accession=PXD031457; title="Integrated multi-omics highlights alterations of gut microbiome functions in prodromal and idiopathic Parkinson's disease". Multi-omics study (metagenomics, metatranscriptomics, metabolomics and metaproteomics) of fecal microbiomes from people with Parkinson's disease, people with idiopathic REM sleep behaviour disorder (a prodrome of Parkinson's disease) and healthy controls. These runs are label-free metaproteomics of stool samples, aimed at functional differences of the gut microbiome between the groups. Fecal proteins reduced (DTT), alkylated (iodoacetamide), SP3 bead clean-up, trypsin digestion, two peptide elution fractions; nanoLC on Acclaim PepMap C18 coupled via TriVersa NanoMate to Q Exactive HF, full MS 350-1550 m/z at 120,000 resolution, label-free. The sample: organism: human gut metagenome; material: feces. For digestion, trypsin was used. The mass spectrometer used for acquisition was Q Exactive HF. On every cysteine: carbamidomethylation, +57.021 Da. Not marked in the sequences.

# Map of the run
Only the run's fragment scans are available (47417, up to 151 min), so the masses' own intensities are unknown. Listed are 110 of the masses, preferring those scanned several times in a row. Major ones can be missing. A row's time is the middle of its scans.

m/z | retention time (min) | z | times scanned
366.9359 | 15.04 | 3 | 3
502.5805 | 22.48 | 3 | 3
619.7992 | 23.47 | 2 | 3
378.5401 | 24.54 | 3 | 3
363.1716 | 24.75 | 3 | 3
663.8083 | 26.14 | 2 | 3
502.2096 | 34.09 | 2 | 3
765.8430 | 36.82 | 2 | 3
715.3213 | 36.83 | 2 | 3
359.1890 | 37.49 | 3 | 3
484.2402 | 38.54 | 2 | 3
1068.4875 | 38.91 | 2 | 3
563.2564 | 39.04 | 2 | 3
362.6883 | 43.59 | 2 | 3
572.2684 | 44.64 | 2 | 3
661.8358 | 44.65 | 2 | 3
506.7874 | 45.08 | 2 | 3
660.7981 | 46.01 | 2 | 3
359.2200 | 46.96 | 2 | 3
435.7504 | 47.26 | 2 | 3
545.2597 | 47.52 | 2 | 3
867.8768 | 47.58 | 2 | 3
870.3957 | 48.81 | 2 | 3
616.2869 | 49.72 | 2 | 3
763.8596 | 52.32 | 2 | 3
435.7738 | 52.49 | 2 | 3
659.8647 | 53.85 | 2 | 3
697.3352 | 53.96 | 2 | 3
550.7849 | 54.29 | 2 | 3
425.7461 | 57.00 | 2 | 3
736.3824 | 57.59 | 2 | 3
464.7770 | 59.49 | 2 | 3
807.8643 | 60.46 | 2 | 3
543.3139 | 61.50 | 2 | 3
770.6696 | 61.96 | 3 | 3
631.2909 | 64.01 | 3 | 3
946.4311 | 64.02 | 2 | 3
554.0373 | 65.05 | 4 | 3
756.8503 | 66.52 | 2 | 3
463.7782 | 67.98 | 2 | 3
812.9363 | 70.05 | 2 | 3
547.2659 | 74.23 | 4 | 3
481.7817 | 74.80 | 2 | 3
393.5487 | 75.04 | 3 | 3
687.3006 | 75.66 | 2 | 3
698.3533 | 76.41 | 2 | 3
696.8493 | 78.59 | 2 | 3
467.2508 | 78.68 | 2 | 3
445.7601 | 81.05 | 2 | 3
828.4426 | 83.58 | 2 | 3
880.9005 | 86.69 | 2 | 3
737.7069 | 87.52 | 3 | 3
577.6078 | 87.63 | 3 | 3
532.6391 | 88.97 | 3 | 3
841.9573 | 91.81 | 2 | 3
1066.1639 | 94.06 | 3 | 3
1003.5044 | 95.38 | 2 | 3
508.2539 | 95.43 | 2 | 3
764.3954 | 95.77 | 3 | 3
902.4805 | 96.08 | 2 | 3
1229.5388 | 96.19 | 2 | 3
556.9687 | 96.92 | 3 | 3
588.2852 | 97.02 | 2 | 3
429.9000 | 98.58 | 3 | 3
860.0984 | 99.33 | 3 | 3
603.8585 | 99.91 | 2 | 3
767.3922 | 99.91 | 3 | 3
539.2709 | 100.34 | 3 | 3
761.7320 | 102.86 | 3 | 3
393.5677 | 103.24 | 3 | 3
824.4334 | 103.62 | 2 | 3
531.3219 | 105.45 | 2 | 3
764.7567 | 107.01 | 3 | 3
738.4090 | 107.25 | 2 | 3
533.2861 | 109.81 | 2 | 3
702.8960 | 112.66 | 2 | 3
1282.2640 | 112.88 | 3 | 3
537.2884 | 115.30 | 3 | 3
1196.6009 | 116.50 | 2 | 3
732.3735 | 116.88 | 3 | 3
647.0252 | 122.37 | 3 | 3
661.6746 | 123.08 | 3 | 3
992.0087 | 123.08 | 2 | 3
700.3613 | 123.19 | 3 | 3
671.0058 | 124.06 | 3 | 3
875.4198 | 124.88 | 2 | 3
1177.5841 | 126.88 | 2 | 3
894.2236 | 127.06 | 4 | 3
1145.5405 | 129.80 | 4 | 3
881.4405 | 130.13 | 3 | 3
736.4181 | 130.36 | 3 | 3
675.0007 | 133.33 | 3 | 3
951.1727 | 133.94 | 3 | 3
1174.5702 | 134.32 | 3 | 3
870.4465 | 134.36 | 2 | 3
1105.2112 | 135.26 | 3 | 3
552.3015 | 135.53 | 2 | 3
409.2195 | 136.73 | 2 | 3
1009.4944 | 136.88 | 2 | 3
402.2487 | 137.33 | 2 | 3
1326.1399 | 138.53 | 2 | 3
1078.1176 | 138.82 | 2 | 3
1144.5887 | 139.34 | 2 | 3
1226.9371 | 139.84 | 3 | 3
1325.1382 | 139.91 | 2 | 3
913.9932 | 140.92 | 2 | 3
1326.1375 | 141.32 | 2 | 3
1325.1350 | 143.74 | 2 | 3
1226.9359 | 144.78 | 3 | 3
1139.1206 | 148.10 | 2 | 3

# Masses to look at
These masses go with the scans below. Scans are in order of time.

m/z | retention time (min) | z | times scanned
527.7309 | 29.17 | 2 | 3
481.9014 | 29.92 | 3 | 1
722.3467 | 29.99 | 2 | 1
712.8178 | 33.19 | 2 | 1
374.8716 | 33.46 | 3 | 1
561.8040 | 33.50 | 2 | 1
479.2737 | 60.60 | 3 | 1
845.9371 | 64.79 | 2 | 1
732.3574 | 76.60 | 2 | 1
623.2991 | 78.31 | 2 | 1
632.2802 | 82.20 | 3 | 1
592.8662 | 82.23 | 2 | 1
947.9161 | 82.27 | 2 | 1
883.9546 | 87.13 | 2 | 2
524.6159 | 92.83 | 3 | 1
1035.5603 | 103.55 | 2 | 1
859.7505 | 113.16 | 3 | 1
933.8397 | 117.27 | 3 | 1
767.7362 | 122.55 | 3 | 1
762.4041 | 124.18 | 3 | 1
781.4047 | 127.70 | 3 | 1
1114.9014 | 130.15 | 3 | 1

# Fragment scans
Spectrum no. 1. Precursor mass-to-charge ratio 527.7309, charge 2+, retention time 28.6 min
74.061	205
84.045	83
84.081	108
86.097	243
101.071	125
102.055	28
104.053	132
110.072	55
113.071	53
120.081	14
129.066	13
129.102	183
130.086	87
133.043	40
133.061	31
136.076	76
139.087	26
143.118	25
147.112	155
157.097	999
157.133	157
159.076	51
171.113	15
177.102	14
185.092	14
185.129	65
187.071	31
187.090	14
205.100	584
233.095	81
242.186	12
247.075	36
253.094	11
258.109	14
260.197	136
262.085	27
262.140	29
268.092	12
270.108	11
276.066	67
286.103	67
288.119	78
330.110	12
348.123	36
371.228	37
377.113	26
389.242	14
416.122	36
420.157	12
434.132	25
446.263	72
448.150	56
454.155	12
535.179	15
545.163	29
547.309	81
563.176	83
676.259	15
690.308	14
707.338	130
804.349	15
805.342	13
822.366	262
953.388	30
Fragment ions: y1 147.112, y2 260.197, y3 389.242, y4 446.263, y5 547.309, y6 707.338, y7 822.366, b2 233.095, b3 348.123, y1-H2O 129.102, y1-NH3 130.086, y2-H2O 242.186, y3-H2O 371.228, y6-NH3 690.308, y7-H2O 804.349, y7-NH3 805.342, b3-H2O 330.110, a1 74.061, a2 205.100, internal TG 159.076, internal GE 187.071, internal MD 247.075, internal CT 262.085, internal TGE-H2O 270.108, internal DC 276.066, internal TGE 288.119, internal DCT 377.113, internal DCTG 434.132, internal CTGE 448.150, imm E-H2O 84.045, imm K-NH3 84.081, imm L/I 86.097, imm E 102.055, imm M 104.053, imm C(cam) 133.043
Putative peptide: TMDCTGEIK (prob. 0.99)

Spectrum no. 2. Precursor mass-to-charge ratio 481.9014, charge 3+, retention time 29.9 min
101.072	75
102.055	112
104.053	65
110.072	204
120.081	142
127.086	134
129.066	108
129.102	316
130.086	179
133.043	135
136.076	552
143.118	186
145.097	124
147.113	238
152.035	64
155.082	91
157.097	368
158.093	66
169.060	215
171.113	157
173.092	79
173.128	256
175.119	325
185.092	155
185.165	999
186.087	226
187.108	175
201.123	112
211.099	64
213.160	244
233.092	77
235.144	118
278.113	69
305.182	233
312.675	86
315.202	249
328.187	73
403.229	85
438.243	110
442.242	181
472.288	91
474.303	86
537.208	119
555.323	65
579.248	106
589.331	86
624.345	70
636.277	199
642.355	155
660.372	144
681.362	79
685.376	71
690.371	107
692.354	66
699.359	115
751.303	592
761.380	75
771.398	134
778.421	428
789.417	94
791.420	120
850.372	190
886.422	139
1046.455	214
Fragment ions: y1 147.113, y3 305.182, y4 442.242, y5 555.323, y6 642.355, y7 771.398, y8 886.422, y9 1046.455, b2 213.160, y1-H2O 129.102, y1-NH3 130.086, y6-H2O 624.345, y6-H2O++ 312.675, y10-NH3++ 579.248, a2 185.165, imm Q 101.072, imm E 102.055, imm H 110.072, imm C(cam) 133.043
Putative peptide: IVGQCDESLHGTK (prob. 0.99)

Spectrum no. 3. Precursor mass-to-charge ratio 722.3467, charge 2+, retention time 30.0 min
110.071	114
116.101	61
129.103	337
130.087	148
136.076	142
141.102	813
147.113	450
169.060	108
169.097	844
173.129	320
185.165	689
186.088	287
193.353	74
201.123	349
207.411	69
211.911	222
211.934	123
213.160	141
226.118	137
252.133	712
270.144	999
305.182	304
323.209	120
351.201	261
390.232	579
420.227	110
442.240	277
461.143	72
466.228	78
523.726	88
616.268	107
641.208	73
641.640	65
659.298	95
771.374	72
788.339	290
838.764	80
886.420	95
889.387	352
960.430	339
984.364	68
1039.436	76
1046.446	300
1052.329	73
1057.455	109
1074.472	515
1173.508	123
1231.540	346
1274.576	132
Same neutral mass as scan 2, in a different charge state and at about the same time. The peaks in common include scan 2's b2, y1, y3, y4, y8 and y9.
Fragment ions: y1 147.113, y3 305.182, y4 442.240, y8 886.420, y9 1046.446, y9++ 523.726, y11 1231.540, y11++ 616.268, b2 213.160, b8 889.387, y1-H2O 129.103, y1-NH3 130.087, a2 185.165, internal GQCD 461.143, imm H 110.071
Putative peptide: IVGQCDESLHGTK (prob. 0.99)

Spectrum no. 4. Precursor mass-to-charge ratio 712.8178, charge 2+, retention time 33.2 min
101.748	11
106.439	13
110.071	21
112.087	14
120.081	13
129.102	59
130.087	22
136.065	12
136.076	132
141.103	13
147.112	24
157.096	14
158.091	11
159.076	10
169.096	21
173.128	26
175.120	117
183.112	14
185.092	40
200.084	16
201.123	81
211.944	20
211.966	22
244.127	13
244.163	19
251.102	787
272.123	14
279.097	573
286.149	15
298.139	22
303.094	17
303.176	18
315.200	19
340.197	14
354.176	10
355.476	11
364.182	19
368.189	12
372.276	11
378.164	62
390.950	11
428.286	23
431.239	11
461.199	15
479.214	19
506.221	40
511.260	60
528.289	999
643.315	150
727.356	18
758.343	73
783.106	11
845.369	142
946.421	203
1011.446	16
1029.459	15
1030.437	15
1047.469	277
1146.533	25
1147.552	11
Fragment ions: y1 175.120, y2 303.176, y3 431.239, y4 528.289, y5 643.315, y6 758.343, y7 845.369, y8 946.421, y9 1047.469, y10 1146.533, b2 279.097, b3 378.164, b4 479.214, y1-NH3 158.091, y2-NH3 286.149, y4-NH3 511.260, y9-H2O 1029.459, y9-NH3 1030.437, b4-H2O 461.199, a2 251.102, internal VT-CO 173.128, internal VT-H2O 183.112, internal VT 201.123, internal PQQ 354.176, imm R-NH3 112.087, imm Y 136.076
Putative peptide: DYVTTSDDPQQR (prob. 0.99)

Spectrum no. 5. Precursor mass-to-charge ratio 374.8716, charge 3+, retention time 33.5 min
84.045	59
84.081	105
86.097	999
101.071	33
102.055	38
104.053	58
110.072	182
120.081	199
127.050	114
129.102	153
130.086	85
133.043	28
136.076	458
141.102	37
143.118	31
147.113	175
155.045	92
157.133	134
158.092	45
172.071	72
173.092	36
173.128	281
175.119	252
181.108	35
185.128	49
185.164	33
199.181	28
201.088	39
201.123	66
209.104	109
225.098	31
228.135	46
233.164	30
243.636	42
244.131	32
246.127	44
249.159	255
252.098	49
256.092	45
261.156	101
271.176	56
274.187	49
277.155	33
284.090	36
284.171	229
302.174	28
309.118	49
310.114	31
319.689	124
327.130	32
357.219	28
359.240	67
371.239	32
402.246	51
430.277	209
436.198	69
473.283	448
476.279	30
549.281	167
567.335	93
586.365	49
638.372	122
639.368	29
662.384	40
Fragment ions: y1 175.119, y3 359.240, y4 430.277, y5 567.335, y5++ 284.171, y6 638.372, y6++ 319.689, b2 172.071, y1-NH3 158.092, y2-NH3 271.176, b2-NH3 155.045, b3-NH3 284.090, imm E-H2O 84.045, imm L/I 86.097, imm E 102.055, imm H 110.072
Putative peptide: GNEAIAHAAIR (prob. 0.99)

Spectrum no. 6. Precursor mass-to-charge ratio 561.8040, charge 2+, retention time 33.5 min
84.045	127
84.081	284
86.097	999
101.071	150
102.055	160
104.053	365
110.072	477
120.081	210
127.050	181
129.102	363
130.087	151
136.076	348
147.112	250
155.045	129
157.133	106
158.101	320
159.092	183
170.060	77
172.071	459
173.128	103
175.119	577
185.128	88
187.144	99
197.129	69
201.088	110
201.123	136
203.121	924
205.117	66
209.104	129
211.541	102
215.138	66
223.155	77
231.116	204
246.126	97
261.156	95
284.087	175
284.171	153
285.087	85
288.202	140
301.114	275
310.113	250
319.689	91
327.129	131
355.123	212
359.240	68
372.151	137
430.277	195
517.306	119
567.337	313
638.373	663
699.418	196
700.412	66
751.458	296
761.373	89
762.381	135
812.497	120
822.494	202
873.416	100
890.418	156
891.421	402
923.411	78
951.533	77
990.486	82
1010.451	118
The same neutral mass as scan 5, at another charge and at about the same time. Recurring here: that scan's b2, y1, y3, y4, y5, y5++, y6 and y6++.
Fragment ions: y1 175.119, y2 288.202, y3 359.240, y4 430.277, y5 567.337, y5++ 284.171, y6 638.373, y6++ 319.689, y7 751.458, y8 822.494, y9 951.533, b2 172.071, b3 301.114, b4 372.151, b2-NH3 155.045, b3-NH3 284.087, b4-NH3 355.123, internal AI-CO 157.133, internal AI 185.128, internal EA 201.088, internal AH 209.104, imm E-H2O 84.045, imm L/I 86.097, imm E 102.055, imm H 110.072
Putative peptide: GNEAIAHAAIR (prob. 0.99)

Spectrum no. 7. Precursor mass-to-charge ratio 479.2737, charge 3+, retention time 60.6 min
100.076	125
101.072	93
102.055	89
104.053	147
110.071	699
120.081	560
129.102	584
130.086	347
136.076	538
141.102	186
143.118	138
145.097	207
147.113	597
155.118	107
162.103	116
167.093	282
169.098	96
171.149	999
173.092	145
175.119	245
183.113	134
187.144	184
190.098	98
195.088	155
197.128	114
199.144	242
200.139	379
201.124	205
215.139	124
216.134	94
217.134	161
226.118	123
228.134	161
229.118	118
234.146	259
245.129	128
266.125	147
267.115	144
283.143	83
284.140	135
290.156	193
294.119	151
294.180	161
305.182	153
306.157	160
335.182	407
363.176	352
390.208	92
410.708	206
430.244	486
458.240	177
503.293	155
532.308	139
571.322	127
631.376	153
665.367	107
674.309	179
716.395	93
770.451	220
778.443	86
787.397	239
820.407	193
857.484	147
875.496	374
Fragment ions: y1 147.113, y2 234.146, y3 305.182, y5 532.308, y6 631.376, y7 778.443, y8 875.496, b2 199.144, y1-H2O 129.102, y1-NH3 130.086, y2-H2O 216.134, y4-NH3++ 201.124, y8-H2O 857.484, a2 171.149, internal PAG 226.118, internal AGH 266.125, internal PAGH 363.176, internal PFVN 458.240, internal PFVNI 571.322, imm H 110.071, imm F 120.081
Putative peptide: VVPAGHPFVNIASK (prob. 0.99)

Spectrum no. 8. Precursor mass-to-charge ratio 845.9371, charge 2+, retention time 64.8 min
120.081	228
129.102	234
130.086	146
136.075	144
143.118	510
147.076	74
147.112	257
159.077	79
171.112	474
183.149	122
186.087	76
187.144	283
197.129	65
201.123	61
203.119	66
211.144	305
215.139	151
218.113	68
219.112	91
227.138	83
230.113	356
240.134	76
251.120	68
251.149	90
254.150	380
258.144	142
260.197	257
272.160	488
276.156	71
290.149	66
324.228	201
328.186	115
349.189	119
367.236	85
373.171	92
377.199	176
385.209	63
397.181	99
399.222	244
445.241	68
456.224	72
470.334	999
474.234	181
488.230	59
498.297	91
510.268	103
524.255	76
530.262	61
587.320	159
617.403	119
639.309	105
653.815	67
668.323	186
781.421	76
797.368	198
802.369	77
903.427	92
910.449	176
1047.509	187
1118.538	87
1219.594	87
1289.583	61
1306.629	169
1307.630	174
Fragment ions: y1 147.112, y2 276.156, y3 377.199, y5 668.323, y7 910.449, y8 1047.509, y8++ 524.255, y9 1118.538, y10 1219.594, y11 1306.629, y11++ 653.815, b2 171.112, b3 272.160, b8 781.421, y1-H2O 129.102, y1-NH3 130.086, y2-H2O 258.144, y4-NH3 488.230, b3-H2O 254.150, b4-H2O 367.236, a2 143.118, internal STAH 397.181, imm Y 136.075, y11 iso1 1307.630
Putative peptide: GITISTAHVE[+14.0157]YQTEK (prob. 0.50)

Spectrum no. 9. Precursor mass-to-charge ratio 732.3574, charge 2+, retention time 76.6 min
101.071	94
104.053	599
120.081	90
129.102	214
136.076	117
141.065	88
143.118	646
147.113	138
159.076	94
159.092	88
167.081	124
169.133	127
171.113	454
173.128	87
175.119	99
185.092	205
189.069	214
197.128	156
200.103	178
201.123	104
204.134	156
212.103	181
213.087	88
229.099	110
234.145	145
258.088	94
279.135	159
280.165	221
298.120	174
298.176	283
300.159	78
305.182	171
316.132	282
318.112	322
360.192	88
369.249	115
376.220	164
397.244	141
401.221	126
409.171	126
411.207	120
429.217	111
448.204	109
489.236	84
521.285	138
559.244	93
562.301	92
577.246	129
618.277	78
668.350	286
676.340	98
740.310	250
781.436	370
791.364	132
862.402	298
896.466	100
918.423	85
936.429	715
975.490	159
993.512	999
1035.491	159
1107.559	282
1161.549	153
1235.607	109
Fragment ions: y1 147.113, y2 204.134, y4 448.204, y5 577.246, y6 740.310, y8 936.429, y9 1035.491, y11 1235.607, b2 229.099, b3 316.132, b4 429.217, y1-H2O 129.102, y8-H2O 918.423, b3-H2O 298.120, b4-H2O 411.207, a4 401.221, internal PSI-H2O 280.165, internal PSI 298.176, internal PVY 360.192, internal PSIV 397.244, internal PVYE 489.236, internal PVYEE 618.277, imm M 104.053, imm Y 136.076
Putative peptide: MPSIVPVYEEDGK (prob. 0.99)

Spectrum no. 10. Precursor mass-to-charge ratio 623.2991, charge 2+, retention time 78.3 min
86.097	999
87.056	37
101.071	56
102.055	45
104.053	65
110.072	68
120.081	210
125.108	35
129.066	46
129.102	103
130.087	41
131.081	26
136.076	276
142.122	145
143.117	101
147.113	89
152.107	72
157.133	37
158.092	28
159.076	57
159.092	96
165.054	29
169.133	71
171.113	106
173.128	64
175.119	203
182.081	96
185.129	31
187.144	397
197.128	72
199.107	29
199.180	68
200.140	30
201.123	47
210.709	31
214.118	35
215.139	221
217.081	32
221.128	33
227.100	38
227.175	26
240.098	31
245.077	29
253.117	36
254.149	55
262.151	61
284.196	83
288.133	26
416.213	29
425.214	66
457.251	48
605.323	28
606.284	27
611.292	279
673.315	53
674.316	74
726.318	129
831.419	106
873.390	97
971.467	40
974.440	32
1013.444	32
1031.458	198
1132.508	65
Fragment ions: y1 175.119, y2 262.151, y3 425.214, y4 611.292, y5 726.318, y6 873.390, y7 974.440, y8 1031.458, y9 1132.508, b2 215.139, y1-NH3 158.092, y8-H2O 1013.444, b2-H2O 197.128, b3-H2O 254.149, a2 187.144, internal TG-CO 131.081, internal TG 159.076, imm L/I 86.097, imm F 120.081, imm Y 136.076, imm W 159.092
Putative peptide: LTGTFDWYSR (prob. 0.99)

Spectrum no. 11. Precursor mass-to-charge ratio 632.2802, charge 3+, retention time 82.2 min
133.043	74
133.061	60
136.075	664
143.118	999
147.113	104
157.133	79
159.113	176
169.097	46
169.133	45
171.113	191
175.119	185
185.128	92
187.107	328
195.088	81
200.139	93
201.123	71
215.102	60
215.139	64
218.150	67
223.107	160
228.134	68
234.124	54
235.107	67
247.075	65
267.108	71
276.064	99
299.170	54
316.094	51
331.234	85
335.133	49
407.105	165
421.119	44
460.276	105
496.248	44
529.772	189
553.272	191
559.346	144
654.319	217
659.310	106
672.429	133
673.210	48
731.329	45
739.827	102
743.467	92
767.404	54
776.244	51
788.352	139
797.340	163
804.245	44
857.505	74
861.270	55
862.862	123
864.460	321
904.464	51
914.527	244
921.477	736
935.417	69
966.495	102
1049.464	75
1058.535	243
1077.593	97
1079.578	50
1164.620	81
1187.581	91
Fragment ions: y1 175.119, y4 496.248, y5 553.272, y6 654.319, y7 767.404, y8 864.460, y9 921.477, y10 1058.535, y10++ 529.772, y11 1187.581, y13++ 739.827, y14++ 797.340, y15++ 862.862, b2 171.113, a2 143.118, internal HG 195.088, internal LT 215.139, internal YA 235.107, internal MD 247.075, internal EH 267.108, internal DC 276.064, internal MDC 407.105, internal CME 421.119, imm C(cam) 133.043, imm Y 136.075
Putative peptide: GIMDCMEHGPLTGSYAR (prob. 0.99)

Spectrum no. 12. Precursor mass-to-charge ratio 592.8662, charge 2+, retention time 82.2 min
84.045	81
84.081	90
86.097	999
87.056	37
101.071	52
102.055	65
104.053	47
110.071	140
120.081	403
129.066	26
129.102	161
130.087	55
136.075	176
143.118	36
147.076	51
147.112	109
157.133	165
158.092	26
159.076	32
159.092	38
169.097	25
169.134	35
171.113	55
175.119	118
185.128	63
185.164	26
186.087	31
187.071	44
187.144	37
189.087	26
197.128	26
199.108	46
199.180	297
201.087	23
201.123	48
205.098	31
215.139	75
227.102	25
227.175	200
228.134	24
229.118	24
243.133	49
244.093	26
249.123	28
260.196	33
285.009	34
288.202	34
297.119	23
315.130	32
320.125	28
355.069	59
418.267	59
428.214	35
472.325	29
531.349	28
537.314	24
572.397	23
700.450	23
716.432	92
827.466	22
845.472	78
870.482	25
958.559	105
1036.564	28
Fragment ions: y1 147.112, y2 260.196, y4 418.267, y5 531.349, y7 716.432, y8 845.472, y9 958.559, b2 227.175, y1-H2O 129.102, y1-NH3 130.087, y8-H2O 827.466, a2 199.180, internal LG-CO 143.118, internal GQ-CO 158.092, internal GT 159.076, internal LG 171.113, internal GQ 186.087, internal EG 187.071, internal TL-CO 187.144, internal TL-H2O 197.128, internal TL 215.139, internal LE 243.133, internal EGQ-H2O 297.119, internal EGQ 315.130, internal LEGQ 428.214, imm E-H2O 84.045, imm K-NH3 84.081, imm L/I 86.097, imm Q 101.071, imm E 102.055
Putative peptide: ILLEGQLGTLK (prob. 0.99)

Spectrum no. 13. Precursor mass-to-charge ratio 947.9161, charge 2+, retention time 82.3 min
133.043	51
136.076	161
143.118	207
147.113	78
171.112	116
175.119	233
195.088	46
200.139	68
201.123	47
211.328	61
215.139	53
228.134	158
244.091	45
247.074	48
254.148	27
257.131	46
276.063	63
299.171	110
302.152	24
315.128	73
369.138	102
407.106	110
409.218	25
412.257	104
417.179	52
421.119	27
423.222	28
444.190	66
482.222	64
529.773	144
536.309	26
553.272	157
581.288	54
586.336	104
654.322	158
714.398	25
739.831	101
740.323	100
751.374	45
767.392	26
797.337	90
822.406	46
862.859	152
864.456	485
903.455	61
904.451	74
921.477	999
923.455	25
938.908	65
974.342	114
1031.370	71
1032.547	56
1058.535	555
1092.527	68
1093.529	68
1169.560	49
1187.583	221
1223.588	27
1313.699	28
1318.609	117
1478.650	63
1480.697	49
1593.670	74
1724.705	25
The same neutral mass as scan 11, in a different charge state and at about the same time. Shared peaks include scan 11's y8, y9, y10, y10++, y11, y13++, y14++ and y15++.
Fragment ions: y1 175.119, y3 409.218, y5 553.272, y6 654.322, y7 767.392, y8 864.456, y9 921.477, y10 1058.535, y10++ 529.773, y11 1187.583, y12 1318.609, y13 1478.650, y13++ 739.831, y14 1593.670, y14++ 797.337, y15 1724.705, y15++ 862.859, b2 171.112, b3 302.152, b4 417.179, b8 974.342, b9 1031.370, y9-H2O 903.455, y9-NH3 904.451, y11-H2O 1169.560, a2 143.118, p-H2O++ 938.908, internal HG 195.088, internal LT 215.139, internal MD 247.074, internal DC 276.063, internal MDC 407.106, internal CME 421.119, imm C(cam) 133.043, imm Y 136.076
Putative peptide: GIMDCMEHGPLTGSYAR (prob. 0.99)

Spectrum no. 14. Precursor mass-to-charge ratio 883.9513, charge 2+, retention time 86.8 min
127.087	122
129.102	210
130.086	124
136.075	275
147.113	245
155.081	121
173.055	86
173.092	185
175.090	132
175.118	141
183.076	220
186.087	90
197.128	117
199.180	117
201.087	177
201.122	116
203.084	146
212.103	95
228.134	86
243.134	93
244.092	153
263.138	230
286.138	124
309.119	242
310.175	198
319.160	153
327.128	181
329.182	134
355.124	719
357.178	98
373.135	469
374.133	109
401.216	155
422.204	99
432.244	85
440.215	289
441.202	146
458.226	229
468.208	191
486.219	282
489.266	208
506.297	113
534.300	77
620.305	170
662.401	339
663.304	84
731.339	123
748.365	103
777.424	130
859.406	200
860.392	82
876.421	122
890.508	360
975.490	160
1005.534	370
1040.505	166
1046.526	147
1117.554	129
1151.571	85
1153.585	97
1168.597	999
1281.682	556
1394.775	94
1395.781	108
Fragment ions: y1 147.113, y2 310.175, y4 506.297, y5 662.401, y6 777.424, y7 890.508, y8 1005.534, y9 1168.597, y10 1281.682, y11 1394.775, b2 201.087, b4 373.135, b5 486.219, y1-H2O 129.102, y1-NH3 130.086, y4-NH3 489.266, y9-NH3 1151.571, b2-H2O 183.076, b4-H2O 355.124, b5-H2O 468.208, a2 173.092, a5 458.226, internal GD 173.055, internal PV 197.128, internal AGD 244.092, internal VY 263.138, internal GDI 286.138, internal AGDI 357.178, imm Y 136.075, y11 iso1 1395.781
Putative peptide: EAGDIIYDLDRPVYK (prob. 0.99)

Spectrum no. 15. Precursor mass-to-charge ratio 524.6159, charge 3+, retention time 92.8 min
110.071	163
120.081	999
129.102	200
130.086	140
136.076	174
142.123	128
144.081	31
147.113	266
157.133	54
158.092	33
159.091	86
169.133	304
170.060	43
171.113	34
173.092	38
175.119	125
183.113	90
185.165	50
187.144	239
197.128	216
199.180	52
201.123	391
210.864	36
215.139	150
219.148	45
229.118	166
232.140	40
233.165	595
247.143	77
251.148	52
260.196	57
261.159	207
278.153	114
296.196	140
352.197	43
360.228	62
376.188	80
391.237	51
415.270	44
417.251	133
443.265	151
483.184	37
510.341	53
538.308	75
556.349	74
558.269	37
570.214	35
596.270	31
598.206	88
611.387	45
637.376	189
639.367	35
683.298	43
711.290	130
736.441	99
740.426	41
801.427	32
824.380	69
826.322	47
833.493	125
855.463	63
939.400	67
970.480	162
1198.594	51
Fragment ions: y1 147.113, y2 260.196, y3++ 187.144, y4 510.341, y5 611.387, y6 740.426, y7 855.463, y8 970.480, y10 1198.594, b2 261.159, y1-H2O 129.102, y1-NH3 130.086, a2 233.165, internal THI 352.197, internal FLD 376.188, internal DETH 483.184, imm H 110.071, imm F 120.081
Putative peptide: IFLDIDDETHIIK (prob. 0.99)

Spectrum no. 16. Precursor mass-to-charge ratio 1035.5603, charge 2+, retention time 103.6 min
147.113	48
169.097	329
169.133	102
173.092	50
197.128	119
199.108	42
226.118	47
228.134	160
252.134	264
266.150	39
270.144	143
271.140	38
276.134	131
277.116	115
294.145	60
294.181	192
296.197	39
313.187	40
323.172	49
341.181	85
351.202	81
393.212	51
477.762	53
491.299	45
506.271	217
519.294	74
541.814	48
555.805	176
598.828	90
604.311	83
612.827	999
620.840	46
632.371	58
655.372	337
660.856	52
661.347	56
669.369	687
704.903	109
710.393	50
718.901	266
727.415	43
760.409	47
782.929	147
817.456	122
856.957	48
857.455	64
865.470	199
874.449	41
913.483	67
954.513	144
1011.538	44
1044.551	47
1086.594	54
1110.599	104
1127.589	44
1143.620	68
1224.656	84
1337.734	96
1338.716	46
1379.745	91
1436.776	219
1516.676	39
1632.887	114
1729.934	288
Fragment ions: y2 294.145, y3 393.212, y8 913.483, y13 1379.745, y14 1436.776, y16 1632.887, y17 1729.934, y17++ 865.470, b2 173.092, b3 270.144, b4 341.181, y2-H2O 276.134, y2-NH3 277.116, y17-NH3++ 856.957, b3-H2O 252.134, b4-H2O 323.172, a4 313.187, internal GPA 226.118, internal PAP 266.150, internal GVN 271.140, internal PPV 294.181, internal PPVG 351.202, internal PAPPVG 519.294, y17-NH3++ iso1 857.455
Putative peptide: ATPAPPVGPALGQHGVNIVQF (prob. 0.99)

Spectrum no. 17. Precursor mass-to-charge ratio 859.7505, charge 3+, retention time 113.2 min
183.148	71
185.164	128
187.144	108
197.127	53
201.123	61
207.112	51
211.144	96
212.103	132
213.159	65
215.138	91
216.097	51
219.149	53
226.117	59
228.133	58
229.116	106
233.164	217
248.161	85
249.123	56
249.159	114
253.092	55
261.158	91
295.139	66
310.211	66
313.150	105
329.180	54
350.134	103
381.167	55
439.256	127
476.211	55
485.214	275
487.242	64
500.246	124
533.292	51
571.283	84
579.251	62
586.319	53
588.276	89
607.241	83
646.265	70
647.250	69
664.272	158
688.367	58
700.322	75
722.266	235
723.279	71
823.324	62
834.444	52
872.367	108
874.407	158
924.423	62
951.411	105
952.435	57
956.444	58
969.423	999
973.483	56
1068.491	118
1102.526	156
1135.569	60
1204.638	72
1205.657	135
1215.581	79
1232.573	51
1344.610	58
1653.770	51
Fragment ions: y2 248.161, y4 500.246, y5 571.283, y6 700.322, y8 872.367, y9 969.423, y9++ 485.214, y10 1068.491, y12 1344.610, y22++ 1232.573, b2 261.158, b8 924.423, y9-H2O 951.411, y9-H2O++ 476.211, a2 233.164, internal PNT-H2O 295.139, internal PLV 310.211, internal PNT 313.150, internal PLVE 439.256, internal PLVEF 586.319, internal PGDEAH 607.241, internal PNTYGM 664.272
Putative peptide: LFPNTYGMPLVEFVPGDEAHDTK (prob. 0.99)

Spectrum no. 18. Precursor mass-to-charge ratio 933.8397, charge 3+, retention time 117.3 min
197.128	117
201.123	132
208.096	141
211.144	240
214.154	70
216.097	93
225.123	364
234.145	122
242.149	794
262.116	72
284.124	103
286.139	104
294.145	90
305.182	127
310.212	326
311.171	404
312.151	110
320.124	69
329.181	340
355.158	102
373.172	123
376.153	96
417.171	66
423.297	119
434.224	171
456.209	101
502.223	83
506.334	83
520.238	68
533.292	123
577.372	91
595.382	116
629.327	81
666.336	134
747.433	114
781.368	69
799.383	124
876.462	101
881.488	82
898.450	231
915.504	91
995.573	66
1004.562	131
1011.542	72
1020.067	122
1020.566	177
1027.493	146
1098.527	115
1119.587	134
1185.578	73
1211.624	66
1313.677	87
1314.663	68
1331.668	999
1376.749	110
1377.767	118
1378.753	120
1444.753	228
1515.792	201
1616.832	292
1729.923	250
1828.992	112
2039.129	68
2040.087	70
Fragment ions: y2 234.145, y3 305.182, y4 434.224, y5 533.292, y8 876.462, y9 1004.562, y10 1119.587, y12 1331.668, y12++ 666.336, y13 1444.753, y14 1515.792, y15 1616.832, y16 1729.923, y17 1828.992, y19 2039.129, y19++ 1020.067, b2 242.149, b3 329.181, b2-NH3 225.123, b3-H2O 311.171, a2 214.154, internal SL 201.123, internal PI 211.144, internal QS 216.097, internal LGD 286.139, internal PIV 310.212, internal GDF 320.124, internal DKE-H2O 355.158, internal DKE 373.172, internal PIVL 423.297, internal PDDK 456.209, internal PIVLTA 595.382, y19++ iso1 1020.566
Putative peptide: LQSLGDFPIVLTALPDDKETLVEASK (prob. 0.99)

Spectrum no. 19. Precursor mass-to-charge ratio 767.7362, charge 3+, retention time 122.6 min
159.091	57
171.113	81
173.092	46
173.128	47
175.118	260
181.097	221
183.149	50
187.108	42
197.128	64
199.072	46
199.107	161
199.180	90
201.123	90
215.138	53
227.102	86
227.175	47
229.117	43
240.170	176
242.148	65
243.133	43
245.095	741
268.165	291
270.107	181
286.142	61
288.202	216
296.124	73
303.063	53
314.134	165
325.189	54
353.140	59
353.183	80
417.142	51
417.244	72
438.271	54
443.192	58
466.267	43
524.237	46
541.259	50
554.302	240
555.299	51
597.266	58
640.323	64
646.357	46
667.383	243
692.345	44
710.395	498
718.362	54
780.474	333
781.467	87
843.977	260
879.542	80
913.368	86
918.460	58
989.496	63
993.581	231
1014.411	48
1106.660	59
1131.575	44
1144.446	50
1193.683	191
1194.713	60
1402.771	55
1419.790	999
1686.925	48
Fragment ions: y1 175.118, y2 288.202, y3 417.244, y4 554.302, y5 667.383, y6 780.474, y7 879.542, y8 993.581, y9 1106.660, y10 1193.683, y12 1419.790, y12++ 710.395, y15++ 843.977, b3 270.107, b4 417.142, y5-H2O++ 325.189, y12-NH3 1402.771, internal GI 171.113, internal SL-CO 173.128, internal PT-H2O 181.097, internal PT 199.107, internal LL-CO 199.180, internal SL 201.123, internal EL-CO 215.138, internal PE 227.102, internal LL 227.175, internal EL 243.133, internal PM[+15.9949] 245.095, internal PGI 268.165, internal PES-H2O 296.124, internal PES 314.134, internal PTPG 353.183, internal PM[+15.9949]PT 443.192, internal PTPGI 466.267, internal PESLN 541.259, internal PM[+15.9949]PTPG 597.266, internal PESLNV 640.323
Putative peptide: GDPM[+15.9949]PTPGIPESLNVLLHELR (prob. 0.99)

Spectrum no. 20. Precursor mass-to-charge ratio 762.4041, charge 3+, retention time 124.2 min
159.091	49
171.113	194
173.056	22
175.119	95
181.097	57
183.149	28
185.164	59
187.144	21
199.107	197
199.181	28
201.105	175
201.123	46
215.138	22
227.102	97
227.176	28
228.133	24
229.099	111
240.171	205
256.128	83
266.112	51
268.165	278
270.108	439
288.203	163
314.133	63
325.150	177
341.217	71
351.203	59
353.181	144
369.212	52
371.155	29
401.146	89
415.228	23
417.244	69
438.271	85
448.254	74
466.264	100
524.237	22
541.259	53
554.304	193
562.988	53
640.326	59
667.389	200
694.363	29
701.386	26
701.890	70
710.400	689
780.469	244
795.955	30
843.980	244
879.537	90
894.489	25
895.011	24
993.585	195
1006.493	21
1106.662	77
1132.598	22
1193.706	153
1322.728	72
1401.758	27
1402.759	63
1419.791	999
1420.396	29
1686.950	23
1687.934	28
Against scan 19, this peptide measures about 16.00 Da lighter. Shared peaks include scan 19's y6, y7, y8, y9, y10, y12, y12++ and y15++. Moved by the same mass: scan 19's b4 to 401.146.
Fragment ions: y1 175.119, y2 288.203, y3 417.244, y4 554.304, y5 667.389, y6 780.469, y7 879.537, y8 993.585, y9 1106.662, y10 1193.706, y11 1322.728, y12 1419.791, y12++ 710.400, y15 1686.950, y15++ 843.980, y16++ 894.489, b2 173.056, b3 270.108, b4 401.146, y12-NH3 1402.759, y12-H2O++ 701.386, y12-NH3++ 701.890, internal GI 171.113, internal PT-H2O 181.097, internal PT 199.107, internal LL-CO 199.181, internal PM-CO 201.105, internal SL 201.123, internal PE 227.102, internal LL 227.176, internal LN 228.133, internal PM 229.099, internal TPG 256.128, internal PGI 268.165, internal PES 314.133, internal PTPG 353.181, internal TPGI 369.212, internal PTPGI 466.264, internal PESLN 541.259, internal PESLNV 640.326
Putative peptide: GDPMPTPGIPESLNVLLHELR (prob. 0.99)

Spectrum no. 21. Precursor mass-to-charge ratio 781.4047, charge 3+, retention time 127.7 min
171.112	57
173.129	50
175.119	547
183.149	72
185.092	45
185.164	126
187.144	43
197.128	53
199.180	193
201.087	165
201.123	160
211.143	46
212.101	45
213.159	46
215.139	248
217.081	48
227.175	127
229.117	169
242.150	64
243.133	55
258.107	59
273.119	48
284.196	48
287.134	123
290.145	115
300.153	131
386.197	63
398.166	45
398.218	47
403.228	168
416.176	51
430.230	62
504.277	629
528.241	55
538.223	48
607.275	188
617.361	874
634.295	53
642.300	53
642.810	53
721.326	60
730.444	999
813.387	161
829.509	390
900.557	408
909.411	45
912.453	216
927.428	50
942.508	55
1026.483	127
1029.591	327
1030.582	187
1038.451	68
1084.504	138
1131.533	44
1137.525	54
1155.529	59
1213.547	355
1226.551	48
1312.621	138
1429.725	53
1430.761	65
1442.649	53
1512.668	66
Fragment ions: no ion series assigned
Putative peptide: none found

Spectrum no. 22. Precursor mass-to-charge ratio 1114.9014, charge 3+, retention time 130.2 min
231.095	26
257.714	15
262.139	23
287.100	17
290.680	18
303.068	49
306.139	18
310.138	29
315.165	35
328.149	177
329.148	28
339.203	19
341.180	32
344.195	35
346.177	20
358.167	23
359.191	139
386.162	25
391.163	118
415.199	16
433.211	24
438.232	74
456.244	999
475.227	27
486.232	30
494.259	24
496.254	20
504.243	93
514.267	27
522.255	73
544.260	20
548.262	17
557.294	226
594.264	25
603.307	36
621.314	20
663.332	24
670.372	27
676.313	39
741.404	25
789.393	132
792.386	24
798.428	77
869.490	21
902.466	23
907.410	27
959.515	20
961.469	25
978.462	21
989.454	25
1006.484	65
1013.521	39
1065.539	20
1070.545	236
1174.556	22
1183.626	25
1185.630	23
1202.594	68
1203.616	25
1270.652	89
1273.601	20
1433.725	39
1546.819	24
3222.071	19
Fragment ions: y2 262.139, y3 359.191, y4 456.244, y5 557.294, y6 670.372, y7 741.404, y8 798.428, y10 1013.521, y11 1070.545, y12 1183.626, y13 1270.652, y14 1433.725, y15 1546.819, b5 522.255, b6 621.314, b8 792.386, b9 907.410, b10 1006.484, b12 1202.594, y3-H2O 341.180, y4-H2O 438.232, b4-H2O 391.163, b5-H2O 504.243, b6-H2O 603.307, b10-NH3 989.454, a5 494.259, internal PPD 310.138, internal SNL 315.165, internal PVF 344.195, internal PVFMSN 676.313
Putative peptide: ASYSIVGNDVPVFMSNLLYSLGSQGAITPPDK picked at isotope +2 (prob. 0.98)

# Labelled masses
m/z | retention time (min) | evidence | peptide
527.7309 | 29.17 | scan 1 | TMDCTGEIK
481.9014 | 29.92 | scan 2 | IVGQCDESLHGTK
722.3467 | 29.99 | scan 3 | IVGQCDESLHGTK
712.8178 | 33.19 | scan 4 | DYVTTSDDPQQR
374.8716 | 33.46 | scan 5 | GNEAIAHAAIR
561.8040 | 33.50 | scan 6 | GNEAIAHAAIR
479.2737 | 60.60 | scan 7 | VVPAGHPFVNIASK
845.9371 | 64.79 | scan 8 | GITISTAHVE[+14.0157]YQTEK (only a guess)
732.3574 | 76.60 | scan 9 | MPSIVPVYEEDGK
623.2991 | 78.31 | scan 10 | LTGTFDWYSR
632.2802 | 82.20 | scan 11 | GIMDCMEHGPLTGSYAR
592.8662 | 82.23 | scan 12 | ILLEGQLGTLK
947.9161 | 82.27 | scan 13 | GIMDCMEHGPLTGSYAR
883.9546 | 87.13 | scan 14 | EAGDIIYDLDRPVYK
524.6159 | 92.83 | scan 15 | IFLDIDDETHIIK
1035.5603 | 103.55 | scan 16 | ATPAPPVGPALGQHGVNIVQF
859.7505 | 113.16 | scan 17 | LFPNTYGMPLVEFVPGDEAHDTK
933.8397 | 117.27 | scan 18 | LQSLGDFPIVLTALPDDKETLVEASK
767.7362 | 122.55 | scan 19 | GDPM[+15.9949]PTPGIPESLNVLLHELR
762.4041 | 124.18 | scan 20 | GDPMPTPGIPESLNVLLHELR
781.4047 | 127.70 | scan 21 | unlabelled
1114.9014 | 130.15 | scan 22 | ASYSIVGNDVPVFMSNLLYSLGSQGAITPPDK picked at isotope +2